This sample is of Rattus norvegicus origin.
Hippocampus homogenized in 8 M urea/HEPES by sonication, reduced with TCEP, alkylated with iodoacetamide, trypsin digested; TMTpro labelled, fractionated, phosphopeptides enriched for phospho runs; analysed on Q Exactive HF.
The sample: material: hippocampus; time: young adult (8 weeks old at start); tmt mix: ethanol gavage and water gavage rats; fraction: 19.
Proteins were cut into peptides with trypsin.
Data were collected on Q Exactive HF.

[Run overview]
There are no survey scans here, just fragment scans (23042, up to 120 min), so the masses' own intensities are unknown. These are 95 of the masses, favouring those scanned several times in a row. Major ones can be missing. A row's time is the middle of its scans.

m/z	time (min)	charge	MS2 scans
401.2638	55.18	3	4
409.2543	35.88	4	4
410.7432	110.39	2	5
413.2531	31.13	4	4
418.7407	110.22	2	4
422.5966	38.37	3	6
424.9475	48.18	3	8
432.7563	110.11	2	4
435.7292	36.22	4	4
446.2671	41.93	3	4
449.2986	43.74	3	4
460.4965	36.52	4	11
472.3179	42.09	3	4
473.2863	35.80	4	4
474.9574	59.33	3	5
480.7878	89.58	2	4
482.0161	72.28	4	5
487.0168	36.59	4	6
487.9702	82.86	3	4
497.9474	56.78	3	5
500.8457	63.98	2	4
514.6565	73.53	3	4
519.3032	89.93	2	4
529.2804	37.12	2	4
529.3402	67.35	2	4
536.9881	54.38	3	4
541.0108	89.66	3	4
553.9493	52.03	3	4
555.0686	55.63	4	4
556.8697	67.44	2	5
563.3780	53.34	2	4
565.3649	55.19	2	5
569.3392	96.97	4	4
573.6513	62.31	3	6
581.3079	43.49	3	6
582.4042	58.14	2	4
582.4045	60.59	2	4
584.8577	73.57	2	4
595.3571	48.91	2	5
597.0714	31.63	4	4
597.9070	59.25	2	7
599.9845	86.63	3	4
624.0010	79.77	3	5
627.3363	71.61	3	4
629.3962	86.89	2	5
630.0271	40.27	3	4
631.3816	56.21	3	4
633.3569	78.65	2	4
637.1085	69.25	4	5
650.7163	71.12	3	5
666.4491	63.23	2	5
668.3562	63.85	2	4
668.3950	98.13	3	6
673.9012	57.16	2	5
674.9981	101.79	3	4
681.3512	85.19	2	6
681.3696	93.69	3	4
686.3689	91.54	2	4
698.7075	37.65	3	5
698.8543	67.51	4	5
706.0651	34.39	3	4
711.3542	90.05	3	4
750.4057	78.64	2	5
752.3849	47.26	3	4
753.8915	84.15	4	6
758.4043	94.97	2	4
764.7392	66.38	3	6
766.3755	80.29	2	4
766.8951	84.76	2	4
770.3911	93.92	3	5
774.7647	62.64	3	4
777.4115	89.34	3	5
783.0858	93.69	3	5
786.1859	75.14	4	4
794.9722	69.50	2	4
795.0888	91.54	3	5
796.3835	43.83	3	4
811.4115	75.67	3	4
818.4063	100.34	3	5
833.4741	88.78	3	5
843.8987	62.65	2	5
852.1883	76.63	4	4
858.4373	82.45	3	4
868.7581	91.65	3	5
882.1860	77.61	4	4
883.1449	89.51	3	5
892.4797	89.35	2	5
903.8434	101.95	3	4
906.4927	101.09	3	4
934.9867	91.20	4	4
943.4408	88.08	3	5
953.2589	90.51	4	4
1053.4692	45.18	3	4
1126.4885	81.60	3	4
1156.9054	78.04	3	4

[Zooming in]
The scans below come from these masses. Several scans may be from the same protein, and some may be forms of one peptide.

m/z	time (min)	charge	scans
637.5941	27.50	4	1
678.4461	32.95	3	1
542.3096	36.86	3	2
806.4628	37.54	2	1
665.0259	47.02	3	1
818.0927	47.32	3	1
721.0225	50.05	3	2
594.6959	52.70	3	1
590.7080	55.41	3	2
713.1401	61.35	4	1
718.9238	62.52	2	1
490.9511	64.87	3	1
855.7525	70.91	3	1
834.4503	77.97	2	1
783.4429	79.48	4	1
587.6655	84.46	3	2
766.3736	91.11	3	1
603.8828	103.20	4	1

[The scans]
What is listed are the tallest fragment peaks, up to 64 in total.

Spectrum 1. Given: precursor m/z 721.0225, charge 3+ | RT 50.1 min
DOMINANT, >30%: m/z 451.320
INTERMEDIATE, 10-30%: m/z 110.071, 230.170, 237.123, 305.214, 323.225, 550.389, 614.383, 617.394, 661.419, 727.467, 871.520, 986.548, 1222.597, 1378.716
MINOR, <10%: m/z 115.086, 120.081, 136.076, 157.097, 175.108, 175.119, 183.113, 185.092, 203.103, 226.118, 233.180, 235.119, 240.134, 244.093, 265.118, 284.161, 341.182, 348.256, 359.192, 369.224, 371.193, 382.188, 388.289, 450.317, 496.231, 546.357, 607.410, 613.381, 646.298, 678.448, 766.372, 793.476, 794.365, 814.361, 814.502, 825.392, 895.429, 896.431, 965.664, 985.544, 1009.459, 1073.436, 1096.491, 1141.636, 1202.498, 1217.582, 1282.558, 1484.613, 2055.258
Possible sequences:
#1 TYFPHFNTSEGSDQVK[+304.2071]	0.90
Peak annotations:
- imm(H), 110.071
- imm(F), 120.081
- imm(Y), 136.076
- a2, 237.123
- b2, 265.118
- whole tag, 305.214
- int(FPH), 382.188
- y1, 451.320
- int(PHFN), 496.231
- y2, 550.389
- b5, 646.298
- y3-NH3, 661.419
- y3, 678.448
- y4, 793.476

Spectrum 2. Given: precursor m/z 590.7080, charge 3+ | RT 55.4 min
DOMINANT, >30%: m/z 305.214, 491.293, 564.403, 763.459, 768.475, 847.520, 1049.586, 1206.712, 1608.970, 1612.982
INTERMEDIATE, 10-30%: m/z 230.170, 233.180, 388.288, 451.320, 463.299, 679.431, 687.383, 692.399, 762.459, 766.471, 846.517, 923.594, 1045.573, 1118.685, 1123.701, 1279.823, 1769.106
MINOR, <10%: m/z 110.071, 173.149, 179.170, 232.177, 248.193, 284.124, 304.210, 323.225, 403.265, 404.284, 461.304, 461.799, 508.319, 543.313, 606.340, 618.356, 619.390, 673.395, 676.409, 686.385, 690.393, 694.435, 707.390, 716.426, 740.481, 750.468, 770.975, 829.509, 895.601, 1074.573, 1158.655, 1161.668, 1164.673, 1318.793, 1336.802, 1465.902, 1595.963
Possible sequences:
#1 [+304.2071]-WK[+304.2071]PADLK[+304.2071]	0.99
Peak annotations:
- int(PAD), 284.124
- whole tag, 305.214
- y1, 451.320
- a1, 463.299
- b1, 491.293
- y2, 564.403
- y3, 679.431
- int(K[+304.2071]PAD), 716.426
- y4, 750.468
- y5-H2O, 829.509
- y5, 847.520
- a2, 895.601
- b2, 923.594
- b5, 1206.712
- y6, 1279.823

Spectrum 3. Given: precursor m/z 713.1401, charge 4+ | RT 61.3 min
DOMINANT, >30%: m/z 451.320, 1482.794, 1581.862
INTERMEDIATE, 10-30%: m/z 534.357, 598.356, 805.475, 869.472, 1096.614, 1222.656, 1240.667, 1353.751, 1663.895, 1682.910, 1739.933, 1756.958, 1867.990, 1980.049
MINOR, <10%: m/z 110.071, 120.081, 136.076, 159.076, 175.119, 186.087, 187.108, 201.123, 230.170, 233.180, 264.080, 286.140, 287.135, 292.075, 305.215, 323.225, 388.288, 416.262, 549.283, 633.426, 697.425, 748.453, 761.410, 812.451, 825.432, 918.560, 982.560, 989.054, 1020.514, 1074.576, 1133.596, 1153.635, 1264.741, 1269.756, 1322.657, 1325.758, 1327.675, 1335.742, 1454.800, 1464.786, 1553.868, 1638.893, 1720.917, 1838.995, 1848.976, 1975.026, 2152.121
Possible sequences:
#1 [+304.2071]-EDK[+304.2071]DGSLEVTGQLGDVM[+15.9949]K[+304.2071]	0.99
Peak annotations:
- int(TG), 159.076
- int(GQ), 186.087
- int(SL), 201.123
- int(LGD), 286.140
- int(TGQ), 287.135
- whole tag, 305.215
- y1, 451.320
- y2-CH4SO, 534.357
- b2, 549.283
- y2, 598.356
- y3-CH4SO, 633.426
- y3, 697.425
- y4-CH4SO, 748.453
- y5-CH4SO, 805.475
- y4, 812.451
- y5, 869.472
- y6-CH4SO, 918.560
- y6, 982.560
- b4, 1096.614
- b5, 1153.635
- b6-H2O, 1222.656
- b6, 1240.667
- a7, 1325.758
- b7-H2O, 1335.742
- b7, 1353.751
- a8, 1454.800
- b8-H2O, 1464.786
- b8, 1482.794
- a9, 1553.868
- b9, 1581.862
- b10, 1682.910
- b11, 1739.933
- b12, 1867.990

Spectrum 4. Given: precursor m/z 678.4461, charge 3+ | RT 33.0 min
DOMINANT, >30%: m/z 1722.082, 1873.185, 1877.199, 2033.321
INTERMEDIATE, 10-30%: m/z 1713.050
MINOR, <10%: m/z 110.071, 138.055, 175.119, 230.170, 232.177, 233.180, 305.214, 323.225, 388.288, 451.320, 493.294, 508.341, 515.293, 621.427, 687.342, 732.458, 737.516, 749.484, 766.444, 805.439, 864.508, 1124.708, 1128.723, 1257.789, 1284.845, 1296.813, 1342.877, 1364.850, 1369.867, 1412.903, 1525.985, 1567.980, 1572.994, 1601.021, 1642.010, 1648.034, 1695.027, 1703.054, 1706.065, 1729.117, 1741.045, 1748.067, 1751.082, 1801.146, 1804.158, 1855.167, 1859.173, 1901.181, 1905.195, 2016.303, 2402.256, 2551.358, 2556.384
Possible sequences:
#1 [+304.2071]-K[+304.2071]K[+304.2071]DQIGK[+304.2071]	0.90
Peak annotations:
- whole tag, 305.214
- y1, 451.320
- y2, 508.341
- y3, 621.427
- y4-NH3, 732.458
- b1, 737.516
- y4, 749.484
- y5, 864.508
- b3, 1284.845
- y6, 1296.813
- b4, 1412.903
- b5, 1525.985
- precursor, 2033.321

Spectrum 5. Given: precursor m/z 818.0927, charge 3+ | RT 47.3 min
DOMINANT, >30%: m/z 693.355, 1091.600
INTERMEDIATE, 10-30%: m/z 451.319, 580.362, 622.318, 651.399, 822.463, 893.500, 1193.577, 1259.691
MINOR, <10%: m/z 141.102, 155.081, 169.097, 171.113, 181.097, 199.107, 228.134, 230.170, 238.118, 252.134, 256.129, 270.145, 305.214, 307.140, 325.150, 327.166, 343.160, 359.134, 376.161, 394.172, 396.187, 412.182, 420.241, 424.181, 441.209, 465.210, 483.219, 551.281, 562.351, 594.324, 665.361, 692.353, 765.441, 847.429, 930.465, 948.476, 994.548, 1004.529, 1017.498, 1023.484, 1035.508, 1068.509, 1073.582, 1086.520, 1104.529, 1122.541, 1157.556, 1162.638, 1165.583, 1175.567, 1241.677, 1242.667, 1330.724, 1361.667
Possible sequences:
#1 [+304.2071]-DMAAPGTSSAPAPTAGNAEK[+304.2071]	0.99
Peak annotations:
- int(AP-CO), 141.102
- int(PG), 155.081
- int(AP), 169.097
- int(PT-CO), 171.113
- int(PT-H2O), 181.097
- int(PT), 199.107
- int(PGT-H2O), 238.118
- int(APT-H2O), 252.134
- int(PGT), 256.129
- int(APT), 270.145
- whole tag, 305.214
- int(APGT), 327.166
- int(PGTS), 343.160
- b1, 420.241
- int(PTAGN), 441.209
- y1, 451.319
- b2, 551.281
- y2-H2O, 562.351
- y2, 580.362
- a3, 594.324
- b3, 622.318
- y3, 651.399
- a4, 665.361
- b4, 693.355
- y4, 765.441
- y5, 822.463
- b6, 847.429
- y6, 893.500
- b7-H2O, 930.465
- b7, 948.476
- y7, 994.548
- b8-H2O, 1017.498
- b8, 1035.508
- y8-H2O, 1073.582
- y8, 1091.600
- b9-H2O, 1104.529
- b9, 1122.541
- y9, 1162.638
- a10, 1165.583
- b10-H2O, 1175.567
- b10, 1193.577
- y10-H2O, 1241.677
- y10-NH3, 1242.667
- y10, 1259.691
- y11, 1330.724
- b12, 1361.667

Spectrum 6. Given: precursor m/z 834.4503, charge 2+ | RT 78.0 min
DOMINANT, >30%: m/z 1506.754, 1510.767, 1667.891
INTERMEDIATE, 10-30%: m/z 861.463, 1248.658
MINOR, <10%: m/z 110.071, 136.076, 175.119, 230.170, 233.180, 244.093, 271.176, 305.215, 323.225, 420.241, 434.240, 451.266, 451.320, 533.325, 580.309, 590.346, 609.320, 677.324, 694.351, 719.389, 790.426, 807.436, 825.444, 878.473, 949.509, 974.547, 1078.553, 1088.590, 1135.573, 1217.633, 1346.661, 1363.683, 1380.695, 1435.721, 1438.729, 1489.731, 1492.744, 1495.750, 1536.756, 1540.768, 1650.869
Possible sequences:
#1 [+304.2071]-DLGEAALNEYLR	0.99
Peak annotations:
- imm(Y), 136.076
- y1, 175.119
- y2-NH3, 271.176
- whole tag, 305.215
- b1, 420.241
- y3-NH3, 434.240
- y3, 451.266
- b2, 533.325
- y4, 580.309
- b3, 590.346
- y5-NH3, 677.324
- y5, 694.351
- b4, 719.389
- b5, 790.426
- y6, 807.436
- precursor-H2O²⁺, 825.444
- b6, 861.463
- y7, 878.473
- y8, 949.509
- b7, 974.547
- y9, 1078.553
- b8, 1088.590
- y10, 1135.573
- b9, 1217.633
- y11, 1248.658
- b10, 1380.695
- precursor, 1667.891

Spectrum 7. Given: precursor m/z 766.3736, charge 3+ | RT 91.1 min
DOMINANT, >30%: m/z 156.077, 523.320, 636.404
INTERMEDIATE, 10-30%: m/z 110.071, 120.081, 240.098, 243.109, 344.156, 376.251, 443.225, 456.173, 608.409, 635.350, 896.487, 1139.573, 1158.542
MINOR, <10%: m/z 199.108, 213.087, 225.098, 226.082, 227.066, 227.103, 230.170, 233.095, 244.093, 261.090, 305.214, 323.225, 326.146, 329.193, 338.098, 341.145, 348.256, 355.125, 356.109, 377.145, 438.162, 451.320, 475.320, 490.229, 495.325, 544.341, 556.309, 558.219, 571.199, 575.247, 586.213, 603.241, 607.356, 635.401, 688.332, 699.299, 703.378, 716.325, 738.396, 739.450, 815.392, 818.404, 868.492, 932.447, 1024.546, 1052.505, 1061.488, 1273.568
Possible sequences:
#1 [+304.2071]-AFLMEQDPENDFLVTSH	0.99
Peak annotations:
- imm(H), 110.071
- imm(F), 120.081
- y1, 156.077
- int(PE-CO), 199.108
- int(DP), 213.087
- y2-H2O, 225.098
- int(PE), 227.103
- int(ME-CO), 233.095
- y2, 243.109
- int(QD), 244.093
- int(ME), 261.090
- whole tag, 305.214
- y3-H2O, 326.146
- int(QDP), 341.145
- y3, 344.156
- a1, 348.256
- b1, 376.251
- int(NDF), 377.145
- y4, 443.225
- int(DPEN), 456.173
- int(NDFL), 490.229
- a2, 495.325
- b2, 523.320
- y5, 556.309
- int(PENDF), 603.241
- a3, 608.409
- b3, 636.404
- y6, 703.378
- int(PENDFL), 716.325
- y7, 818.404
- a5, 868.492
- b5, 896.487
- y8, 932.447
- b6, 1024.546
- y9, 1061.488
- b7, 1139.573
- y10, 1158.542
- y11, 1273.568

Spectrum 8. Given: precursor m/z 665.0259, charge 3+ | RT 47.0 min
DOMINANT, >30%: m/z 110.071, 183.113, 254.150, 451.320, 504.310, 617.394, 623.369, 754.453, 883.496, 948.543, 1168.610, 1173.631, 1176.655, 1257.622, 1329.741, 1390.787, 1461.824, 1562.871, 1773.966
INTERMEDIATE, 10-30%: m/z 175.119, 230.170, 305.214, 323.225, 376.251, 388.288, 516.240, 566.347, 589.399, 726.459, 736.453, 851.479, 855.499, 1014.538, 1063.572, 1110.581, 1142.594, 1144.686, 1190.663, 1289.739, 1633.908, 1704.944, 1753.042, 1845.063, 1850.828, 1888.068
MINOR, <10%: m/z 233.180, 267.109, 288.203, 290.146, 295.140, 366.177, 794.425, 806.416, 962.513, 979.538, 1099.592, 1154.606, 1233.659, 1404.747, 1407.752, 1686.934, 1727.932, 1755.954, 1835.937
Possible sequences:
#1 [+304.2071]-AQIHEMQDLGDK[+304.2071]	0.99
Peak annotations:
- imm(H), 110.071
- whole tag, 305.214
- b1, 376.251
- y1, 451.320
- b2, 504.310
- y2, 566.347
- a3, 589.399
- b3, 617.394
- y3, 623.369
- a4, 726.459
- y4, 736.453
- b4, 754.453
- y5, 851.479
- a5, 855.499
- b5, 883.496
- y6-NH3, 962.513
- y6, 979.538
- b6, 1014.538
- y7, 1110.581
- b7, 1142.594
- b8, 1257.622

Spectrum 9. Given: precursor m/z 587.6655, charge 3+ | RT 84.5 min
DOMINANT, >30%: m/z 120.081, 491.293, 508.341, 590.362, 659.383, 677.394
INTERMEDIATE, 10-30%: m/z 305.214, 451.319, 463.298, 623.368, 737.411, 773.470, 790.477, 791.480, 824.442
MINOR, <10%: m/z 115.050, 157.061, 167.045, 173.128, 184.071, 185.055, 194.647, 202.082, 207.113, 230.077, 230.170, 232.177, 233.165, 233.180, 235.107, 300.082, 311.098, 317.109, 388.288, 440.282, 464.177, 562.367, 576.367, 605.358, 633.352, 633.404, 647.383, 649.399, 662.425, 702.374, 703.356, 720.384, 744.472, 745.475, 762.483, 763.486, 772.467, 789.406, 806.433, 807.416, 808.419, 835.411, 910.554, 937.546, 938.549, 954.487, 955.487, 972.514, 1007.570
Possible sequences:
#1 [+304.2071]-WVSIFSNDGK[+304.2071]	0.99
Peak annotations:
- imm(F), 120.081
- int(SN-H2O), 184.071
- int(SN), 202.082
- int(FS-CO), 207.113
- int(ND), 230.077
- int(FS), 235.107
- whole tag, 305.214
- int(SND), 317.109
- y1, 451.319
- a1, 463.298
- int(FSND), 464.177
- b1, 491.293
- y2, 508.341
- a2, 562.367
- b2, 590.362
- y3-H2O, 605.358
- y3, 623.368
- a3, 649.399
- b3-H2O, 659.383
- b3, 677.394
- y4-NH3, 720.384
- y4, 737.411
- a4, 762.483
- b4-H2O, 772.467
- b4, 790.477
- y5-H2O, 806.433
- y5-NH3, 807.416
- y5, 824.442
- b5, 937.546
- y6-NH3, 954.487

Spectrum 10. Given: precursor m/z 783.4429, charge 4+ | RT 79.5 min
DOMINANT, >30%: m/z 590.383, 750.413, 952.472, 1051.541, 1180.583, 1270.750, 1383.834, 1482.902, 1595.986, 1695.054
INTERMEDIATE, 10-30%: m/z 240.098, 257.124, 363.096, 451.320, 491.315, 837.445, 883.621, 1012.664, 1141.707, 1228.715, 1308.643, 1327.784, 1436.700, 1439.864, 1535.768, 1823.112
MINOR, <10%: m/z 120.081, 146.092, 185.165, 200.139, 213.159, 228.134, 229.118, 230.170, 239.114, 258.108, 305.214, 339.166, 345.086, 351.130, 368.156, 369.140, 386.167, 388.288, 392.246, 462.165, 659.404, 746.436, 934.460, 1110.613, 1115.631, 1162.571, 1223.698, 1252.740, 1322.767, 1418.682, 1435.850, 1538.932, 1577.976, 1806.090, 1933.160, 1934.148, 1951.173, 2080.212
Possible sequences:
#1 [+304.2071]-SVVC[+57.0215]SDVEQQVIVIEEEK[+304.2071]K[+304.2071]	0.99
Peak annotations:
- int(VI-CO), 185.165
- int(QV-CO), 200.139
- int(VI), 213.159
- int(QV), 228.134
- int(VE), 229.118
- int(EQ-H2O), 240.098
- int(QQ), 257.124
- int(EQ), 258.108
- whole tag, 305.214
- int(C[+57.0215]SD-H2O), 345.086
- int(C[+57.0215]SD), 363.096
- int(EQQ-H2O), 368.156
- int(EQQ), 386.167
- b1, 392.246
- y1, 451.320
- int(VC[+57.0215]SD), 462.165
- b2, 491.315
- b3, 590.383
- b4, 750.413
- b5, 837.445
- y2, 883.621
- b6-H2O, 934.460
- b6, 952.472
- y3, 1012.664
- b7, 1051.541
- y4, 1141.707
- b8-H2O, 1162.571
- b8, 1180.583
- y5-H2O, 1252.740
- y5, 1270.750
- b9, 1308.643
- y6, 1383.834
- b10-H2O, 1418.682
- b10, 1436.700
- y7, 1482.902
- b11, 1535.768
- y8-H2O, 1577.976
- y8, 1595.986
- y9, 1695.054
- y10-NH3, 1806.090
- y10, 1823.112
- y11-H2O, 1933.160
- y11-NH3, 1934.148
- y11, 1951.173
- y12, 2080.212

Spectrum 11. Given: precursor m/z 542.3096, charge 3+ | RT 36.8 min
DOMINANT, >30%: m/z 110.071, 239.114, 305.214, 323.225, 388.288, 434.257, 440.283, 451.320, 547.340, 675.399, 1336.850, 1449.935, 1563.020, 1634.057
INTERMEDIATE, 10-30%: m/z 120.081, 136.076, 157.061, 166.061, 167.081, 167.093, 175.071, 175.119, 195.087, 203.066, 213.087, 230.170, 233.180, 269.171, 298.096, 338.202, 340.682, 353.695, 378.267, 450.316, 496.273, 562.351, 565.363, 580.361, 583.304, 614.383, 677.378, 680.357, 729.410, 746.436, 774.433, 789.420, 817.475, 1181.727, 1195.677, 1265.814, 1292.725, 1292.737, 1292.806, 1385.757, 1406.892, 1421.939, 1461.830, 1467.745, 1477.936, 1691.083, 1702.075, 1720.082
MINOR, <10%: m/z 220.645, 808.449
Possible sequences:
#1 [+304.2071]-ELQAANENK[+304.2071]	0.99
Peak annotations:
- whole tag, 305.214
- b1, 434.257
- y1, 451.320
- b2, 547.340
- y2, 565.363
- b3, 675.399
- y3-NH3, 677.378
- b4-NH3, 729.410
- b4, 746.436
- y4, 808.449
- b5, 817.475

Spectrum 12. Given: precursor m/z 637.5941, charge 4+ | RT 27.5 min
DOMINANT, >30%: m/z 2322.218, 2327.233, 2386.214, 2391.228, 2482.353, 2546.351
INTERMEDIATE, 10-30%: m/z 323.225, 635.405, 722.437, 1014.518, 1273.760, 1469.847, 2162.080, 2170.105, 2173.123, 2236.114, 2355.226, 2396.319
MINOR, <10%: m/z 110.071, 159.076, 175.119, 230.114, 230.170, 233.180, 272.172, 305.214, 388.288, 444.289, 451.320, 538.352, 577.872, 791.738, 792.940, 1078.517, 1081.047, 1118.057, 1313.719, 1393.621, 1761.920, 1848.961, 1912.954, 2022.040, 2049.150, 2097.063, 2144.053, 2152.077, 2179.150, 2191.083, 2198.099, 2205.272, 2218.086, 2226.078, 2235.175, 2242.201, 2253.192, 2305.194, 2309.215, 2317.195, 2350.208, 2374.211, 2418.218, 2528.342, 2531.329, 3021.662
Possible sequences:
#1 [+304.2071]-RPM[+15.9949]EEDGEEK[+304.2071]SPSK[+304.2071]	0.90
Peak annotations:
- whole tag, 305.214
- y1, 451.320
- y2, 538.352
- y5²⁺, 577.872
- y3, 635.405
- y4, 722.437
- y9²⁺, 792.940
- b6-CH4SO, 1014.518
- b6, 1078.517
- b9, 1393.621
- y8, 1469.847
- b10-CH4SO, 1761.920
- b11-CH4SO, 1848.961
- b11, 1912.954

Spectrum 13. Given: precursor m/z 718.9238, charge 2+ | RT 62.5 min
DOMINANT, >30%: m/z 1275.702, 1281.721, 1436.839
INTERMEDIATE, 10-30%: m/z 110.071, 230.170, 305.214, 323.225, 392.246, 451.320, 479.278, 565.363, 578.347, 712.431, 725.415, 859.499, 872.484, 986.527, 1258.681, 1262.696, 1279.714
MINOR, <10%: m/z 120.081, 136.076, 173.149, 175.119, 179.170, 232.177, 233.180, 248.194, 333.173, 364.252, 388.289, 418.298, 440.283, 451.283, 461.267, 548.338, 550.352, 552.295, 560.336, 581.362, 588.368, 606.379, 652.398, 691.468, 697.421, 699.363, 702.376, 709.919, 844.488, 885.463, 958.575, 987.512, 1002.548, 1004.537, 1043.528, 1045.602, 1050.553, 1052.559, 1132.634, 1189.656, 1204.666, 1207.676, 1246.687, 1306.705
Possible sequences:
#1 [+304.2071]-SSVFFNK[+304.2071]	0.99
Peak annotations:
- imm(F), 120.081
- whole tag, 305.214
- a1, 364.252
- b1, 392.246
- a2, 451.283
- y1, 451.320
- b2-H2O, 461.267
- b2, 479.278
- y2-NH3, 548.338
- a3, 550.352
- b3-H2O, 560.336
- y2, 565.363
- b3, 578.347
- a4, 697.421
- precursor-H2O²⁺, 709.919
- y3, 712.431
- b4, 725.415
- a5, 844.488
- y4, 859.499
- b5, 872.484
- y5, 958.575
- b6, 986.527
- y6, 1045.602
- precursor, 1436.839

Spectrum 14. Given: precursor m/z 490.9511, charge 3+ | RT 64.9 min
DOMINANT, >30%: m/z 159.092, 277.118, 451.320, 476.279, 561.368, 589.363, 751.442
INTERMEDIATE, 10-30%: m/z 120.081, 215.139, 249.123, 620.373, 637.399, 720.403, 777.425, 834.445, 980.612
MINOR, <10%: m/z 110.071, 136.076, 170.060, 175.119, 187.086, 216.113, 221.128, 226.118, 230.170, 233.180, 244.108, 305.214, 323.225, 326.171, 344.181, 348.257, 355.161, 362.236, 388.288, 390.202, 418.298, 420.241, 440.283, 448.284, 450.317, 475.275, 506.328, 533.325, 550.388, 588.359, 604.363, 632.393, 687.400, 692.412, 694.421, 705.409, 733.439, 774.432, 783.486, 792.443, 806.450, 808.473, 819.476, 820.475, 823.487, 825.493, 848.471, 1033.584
Possible sequences:
#1 [+304.2071]-GNLMGGWK[+304.2071]	0.99
Peak annotations:
- imm(W), 159.092
- int(GW-CO), 216.113
- int(GW), 244.108
- whole tag, 305.214
- b1, 362.236
- a2, 448.284
- y1, 451.320
- b2, 476.279
- a3, 561.368
- b3, 589.363
- y2-NH3, 620.373
- y2, 637.399
- a4, 692.412
- y3, 694.421
- b4, 720.403
- y4, 751.442
- b5, 777.425
- a6, 806.450
- b6, 834.445

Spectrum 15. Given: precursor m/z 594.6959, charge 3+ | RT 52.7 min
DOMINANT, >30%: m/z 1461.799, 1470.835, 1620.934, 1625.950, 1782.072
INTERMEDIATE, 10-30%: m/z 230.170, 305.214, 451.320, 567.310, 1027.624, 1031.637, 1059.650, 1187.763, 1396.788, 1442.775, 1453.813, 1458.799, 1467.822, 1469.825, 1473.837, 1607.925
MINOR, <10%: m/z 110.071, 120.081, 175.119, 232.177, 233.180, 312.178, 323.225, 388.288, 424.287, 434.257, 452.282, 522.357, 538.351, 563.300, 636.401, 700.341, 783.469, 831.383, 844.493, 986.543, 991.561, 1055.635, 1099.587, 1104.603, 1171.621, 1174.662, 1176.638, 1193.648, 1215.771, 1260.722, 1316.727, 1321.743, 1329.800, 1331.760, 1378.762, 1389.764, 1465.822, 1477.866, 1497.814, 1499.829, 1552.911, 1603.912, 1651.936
Possible sequences:
#1 [+304.2071]-FDK[+304.2071]FNAK[+304.2071]	0.90
Peak annotations:
- imm(F), 120.081
- whole tag, 305.214
- a1, 424.287
- y1, 451.320
- b1, 452.282
- y2, 522.357
- b2, 567.310
- y3, 636.401
- y4, 783.469
- y5, 1215.771
- b5, 1260.722
- b6, 1331.760
- precursor, 1782.072

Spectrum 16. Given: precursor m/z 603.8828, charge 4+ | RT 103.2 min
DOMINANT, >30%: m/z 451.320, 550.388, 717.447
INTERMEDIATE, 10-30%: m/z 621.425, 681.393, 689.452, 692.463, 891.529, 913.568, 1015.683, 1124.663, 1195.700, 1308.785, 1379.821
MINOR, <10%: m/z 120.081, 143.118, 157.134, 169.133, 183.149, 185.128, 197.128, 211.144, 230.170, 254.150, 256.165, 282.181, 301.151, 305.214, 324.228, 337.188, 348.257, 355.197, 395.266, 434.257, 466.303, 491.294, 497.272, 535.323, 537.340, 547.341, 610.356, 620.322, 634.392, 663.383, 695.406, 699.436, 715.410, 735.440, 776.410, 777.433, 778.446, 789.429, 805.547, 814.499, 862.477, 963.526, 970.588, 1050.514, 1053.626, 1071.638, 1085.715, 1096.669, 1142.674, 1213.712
Possible sequences:
#1 [+304.2071]-ELGLPVGTAAIAPIIAAVK[+304.2071]	0.99
Peak annotations:
- int(AI-CO), 157.134
- int(PV-CO), 169.133
- int(LP-CO), 183.149
- int(AI), 185.128
- int(PV), 197.128
- int(LP), 211.144
- int(PVG), 254.150
- int(AAI), 256.165
- int(IAP), 282.181
- int(GTAA), 301.151
- whole tag, 305.214
- int(PII), 324.228
- int(PVGT), 355.197
- int(IAPI), 395.266
- b1, 434.257
- y1, 451.320
- int(PIIAA), 466.303
- int(PVGTAA), 497.272
- b2, 547.341
- y2, 550.388
- y3, 621.425
- a4, 689.452
- y4, 692.463
- b4-H2O, 699.436
- b4, 717.447
- y5, 805.547
- b5, 814.499
- b6, 913.568
- b7, 970.588
- y7, 1015.683
- b8-H2O, 1053.626
- b8, 1071.638
- b9-H2O, 1124.663
- b9, 1142.674
- b10-H2O, 1195.700
- b10, 1213.712
- b11-H2O, 1308.785
- b12-H2O, 1379.821

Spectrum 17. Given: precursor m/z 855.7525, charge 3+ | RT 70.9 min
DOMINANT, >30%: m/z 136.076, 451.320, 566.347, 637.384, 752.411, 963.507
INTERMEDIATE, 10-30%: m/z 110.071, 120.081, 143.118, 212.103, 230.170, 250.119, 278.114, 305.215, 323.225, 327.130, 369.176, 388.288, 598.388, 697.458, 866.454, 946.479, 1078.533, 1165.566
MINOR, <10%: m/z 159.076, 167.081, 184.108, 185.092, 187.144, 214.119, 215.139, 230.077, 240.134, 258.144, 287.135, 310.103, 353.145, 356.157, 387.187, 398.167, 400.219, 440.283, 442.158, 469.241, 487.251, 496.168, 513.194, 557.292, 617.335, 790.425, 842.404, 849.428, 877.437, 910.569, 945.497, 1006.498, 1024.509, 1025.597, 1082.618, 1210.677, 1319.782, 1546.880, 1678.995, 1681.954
Possible sequences:
#1 ITGQSLGYGFVNYSDPNDADK[+304.2071]	0.99
Peak annotations:
- imm(F), 120.081
- imm(Y), 136.076
- int(TG), 159.076
- int(PN-CO), 184.108
- a2, 187.144
- int(PN), 212.103
- int(VN), 214.119
- b2, 215.139
- int(ND), 230.077
- int(SLG-H2O), 240.134
- int(NY-CO), 250.119
- int(SLG), 258.144
- int(NY), 278.114
- int(TGQ), 287.135
- whole tag, 305.215
- int(DPN), 327.130
- int(PNDA), 398.167
- b4, 400.219
- int(DPND), 442.158
- y1, 451.320
- b5-H2O, 469.241
- b5, 487.251
- int(PNDAD), 513.194
- y2, 566.347
- y3, 637.384
- y4, 752.411
- y5-NH3, 849.428
- y5, 866.454
- b9, 877.437
- y6-H2O, 945.497
- y6-NH3, 946.479
- y6, 963.507
- b10-H2O, 1006.498
- b10, 1024.509
- y7, 1078.533
- y8, 1165.566

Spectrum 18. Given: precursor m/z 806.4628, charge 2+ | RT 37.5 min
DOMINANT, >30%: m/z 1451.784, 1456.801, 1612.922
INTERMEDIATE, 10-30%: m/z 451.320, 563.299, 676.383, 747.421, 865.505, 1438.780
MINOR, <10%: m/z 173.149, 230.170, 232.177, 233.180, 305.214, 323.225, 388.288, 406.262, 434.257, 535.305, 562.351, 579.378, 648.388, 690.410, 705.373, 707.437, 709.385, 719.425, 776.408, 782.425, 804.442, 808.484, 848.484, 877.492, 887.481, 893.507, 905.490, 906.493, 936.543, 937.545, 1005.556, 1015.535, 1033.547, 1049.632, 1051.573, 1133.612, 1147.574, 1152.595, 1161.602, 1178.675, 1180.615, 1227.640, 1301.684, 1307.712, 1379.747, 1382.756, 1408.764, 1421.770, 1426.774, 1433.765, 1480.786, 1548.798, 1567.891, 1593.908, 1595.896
Possible sequences:
#1 [+304.2071]-EELAGTQQK[+304.2071]	0.99
Peak annotations:
- whole tag, 305.214
- a1, 406.262
- b1, 434.257
- y1, 451.320
- a2, 535.305
- y2-NH3, 562.351
- b2, 563.299
- y2, 579.378
- a3, 648.388
- b3, 676.383
- y3-NH3, 690.410
- y3, 707.437
- a4, 719.425
- b4, 747.421
- b5, 804.442
- y4, 808.484
- y5-NH3, 848.484
- y5, 865.505
- a6, 877.492
- b6-H2O, 887.481
- b6, 905.490
- y6, 936.543
- y6 iso1, 937.545
- a7, 1005.556
- b7-H2O, 1015.535
- b7, 1033.547
- y7, 1049.632
- a8, 1133.612
- b8, 1161.602
- y8, 1178.675

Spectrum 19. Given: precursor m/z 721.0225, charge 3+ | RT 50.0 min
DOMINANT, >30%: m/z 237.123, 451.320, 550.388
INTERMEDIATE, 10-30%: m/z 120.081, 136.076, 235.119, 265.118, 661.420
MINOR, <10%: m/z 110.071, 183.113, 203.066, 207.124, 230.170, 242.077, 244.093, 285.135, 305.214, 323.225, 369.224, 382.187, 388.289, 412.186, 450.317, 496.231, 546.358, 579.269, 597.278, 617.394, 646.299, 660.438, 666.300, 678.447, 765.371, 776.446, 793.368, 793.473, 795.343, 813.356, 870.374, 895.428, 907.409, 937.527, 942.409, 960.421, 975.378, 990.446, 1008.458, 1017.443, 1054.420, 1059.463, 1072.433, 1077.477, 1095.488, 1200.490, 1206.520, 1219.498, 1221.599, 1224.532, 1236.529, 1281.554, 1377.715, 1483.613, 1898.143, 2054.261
The same precursor as scan 1 and at about the same time. The peaks in common include that scan's b2, b5, y1, y2, y3 and y4.
Possible sequences:
#1 TYFPHFNTSEGSDQVK[+304.2071]	0.99
Peak annotations:
- imm(H), 110.071
- imm(F), 120.081
- imm(Y), 136.076
- int(SD), 203.066
- int(PH-CO), 207.124
- int(PH), 235.119
- a2, 237.123
- int(DQ), 244.093
- b2, 265.118
- int(HF), 285.135
- whole tag, 305.214
- int(FPH), 382.187
- b3, 412.186
- y1, 451.320
- int(PHFN), 496.231
- y2, 550.388
- int(PHFNT), 597.278
- b5, 646.299
- y3-H2O, 660.438
- y3-NH3, 661.420
- y3, 678.447
- a6, 765.371
- y4-NH3, 776.446
- b6, 793.368
- y4, 793.473
- b7, 907.409
- y6, 937.527
- b8-H2O, 990.446
- b8, 1008.458
- b9-H2O, 1077.477
- b9, 1095.488
- b10-H2O, 1206.520
- b10, 1224.532
- b11, 1281.554
- b13, 1483.613

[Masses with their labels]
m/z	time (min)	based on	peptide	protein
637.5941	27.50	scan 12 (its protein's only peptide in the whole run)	[+304.2071]-RPM[+15.9949]EEDGEEK[+304.2071]SPSK[+304.2071]	Ilf3 (rests on one peptide)
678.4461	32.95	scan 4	[+304.2071]-K[+304.2071]K[+304.2071]DQIGK[+304.2071]	Srp72
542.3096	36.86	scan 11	[+304.2071]-ELQAANENK[+304.2071]	Swap70
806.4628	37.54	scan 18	[+304.2071]-EELAGTQQK[+304.2071]	a variant or close relative of Klc1
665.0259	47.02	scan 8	[+304.2071]-AQIHEMQDLGDK[+304.2071]	Lonp1
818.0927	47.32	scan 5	[+304.2071]-DMAAPGTSSAPAPTAGNAEK[+304.2071]	Ddx46
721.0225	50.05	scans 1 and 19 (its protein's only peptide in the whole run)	TYFPHFNTSEGSDQVK[+304.2071]	Hba-a3 (rests on one peptide)
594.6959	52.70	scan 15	[+304.2071]-FDK[+304.2071]FNAK[+304.2071]	Ampd2
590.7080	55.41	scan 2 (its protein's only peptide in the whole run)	[+304.2071]-WK[+304.2071]PADLK[+304.2071]	Hibch (rests on one peptide)
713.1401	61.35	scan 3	[+304.2071]-EDK[+304.2071]DGSLEVTGQLGDVM[+15.9949]K[+304.2071]	Lonp1
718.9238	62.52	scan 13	[+304.2071]-SSVFFNK[+304.2071]	Aldh1l1
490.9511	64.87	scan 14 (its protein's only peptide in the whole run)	[+304.2071]-GNLMGGWK[+304.2071]	Cbln1 (or a close relative) (rests on one peptide)
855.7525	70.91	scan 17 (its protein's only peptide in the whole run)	ITGQSLGYGFVNYSDPNDADK[+304.2071]	Elavl3 (rests on one peptide)
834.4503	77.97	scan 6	[+304.2071]-DLGEAALNEYLR	Aldh1l1
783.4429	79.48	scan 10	[+304.2071]-SVVC[+57.0215]SDVEQQVIVIEEEK[+304.2071]K[+304.2071]	Ddx46
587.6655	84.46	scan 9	[+304.2071]-WVSIFSNDGK[+304.2071]	Trim2
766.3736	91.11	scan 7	[+304.2071]-AFLMEQDPENDFLVTSH	Lonp1
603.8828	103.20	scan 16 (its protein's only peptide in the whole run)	[+304.2071]-ELGLPVGTAAIAPIIAAVK[+304.2071]	Elac2 (rests on one peptide)

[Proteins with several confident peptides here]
- Scans 3, 7 and 8: 3 peptides of Lon protease homolog, mitochondrial (Lonp1, Q924S5). These scans cover residues 180-191, 784-801 and 813-829 of its 950 residues.
- Scans 5 and 10: 2 peptides of Probable ATP-dependent RNA helicase DDX46 (Ddx46, Q62780). These scans cover residues 587-605 and 829-848 of its 1032 residues.
- Scans 6 and 13: 2 peptides of Cytosolic 10-formyltetrahydrofolate dehydrogenase (Aldh1l1, P28037). These scans cover residues 697-703 and 883-894 of its 902 residues.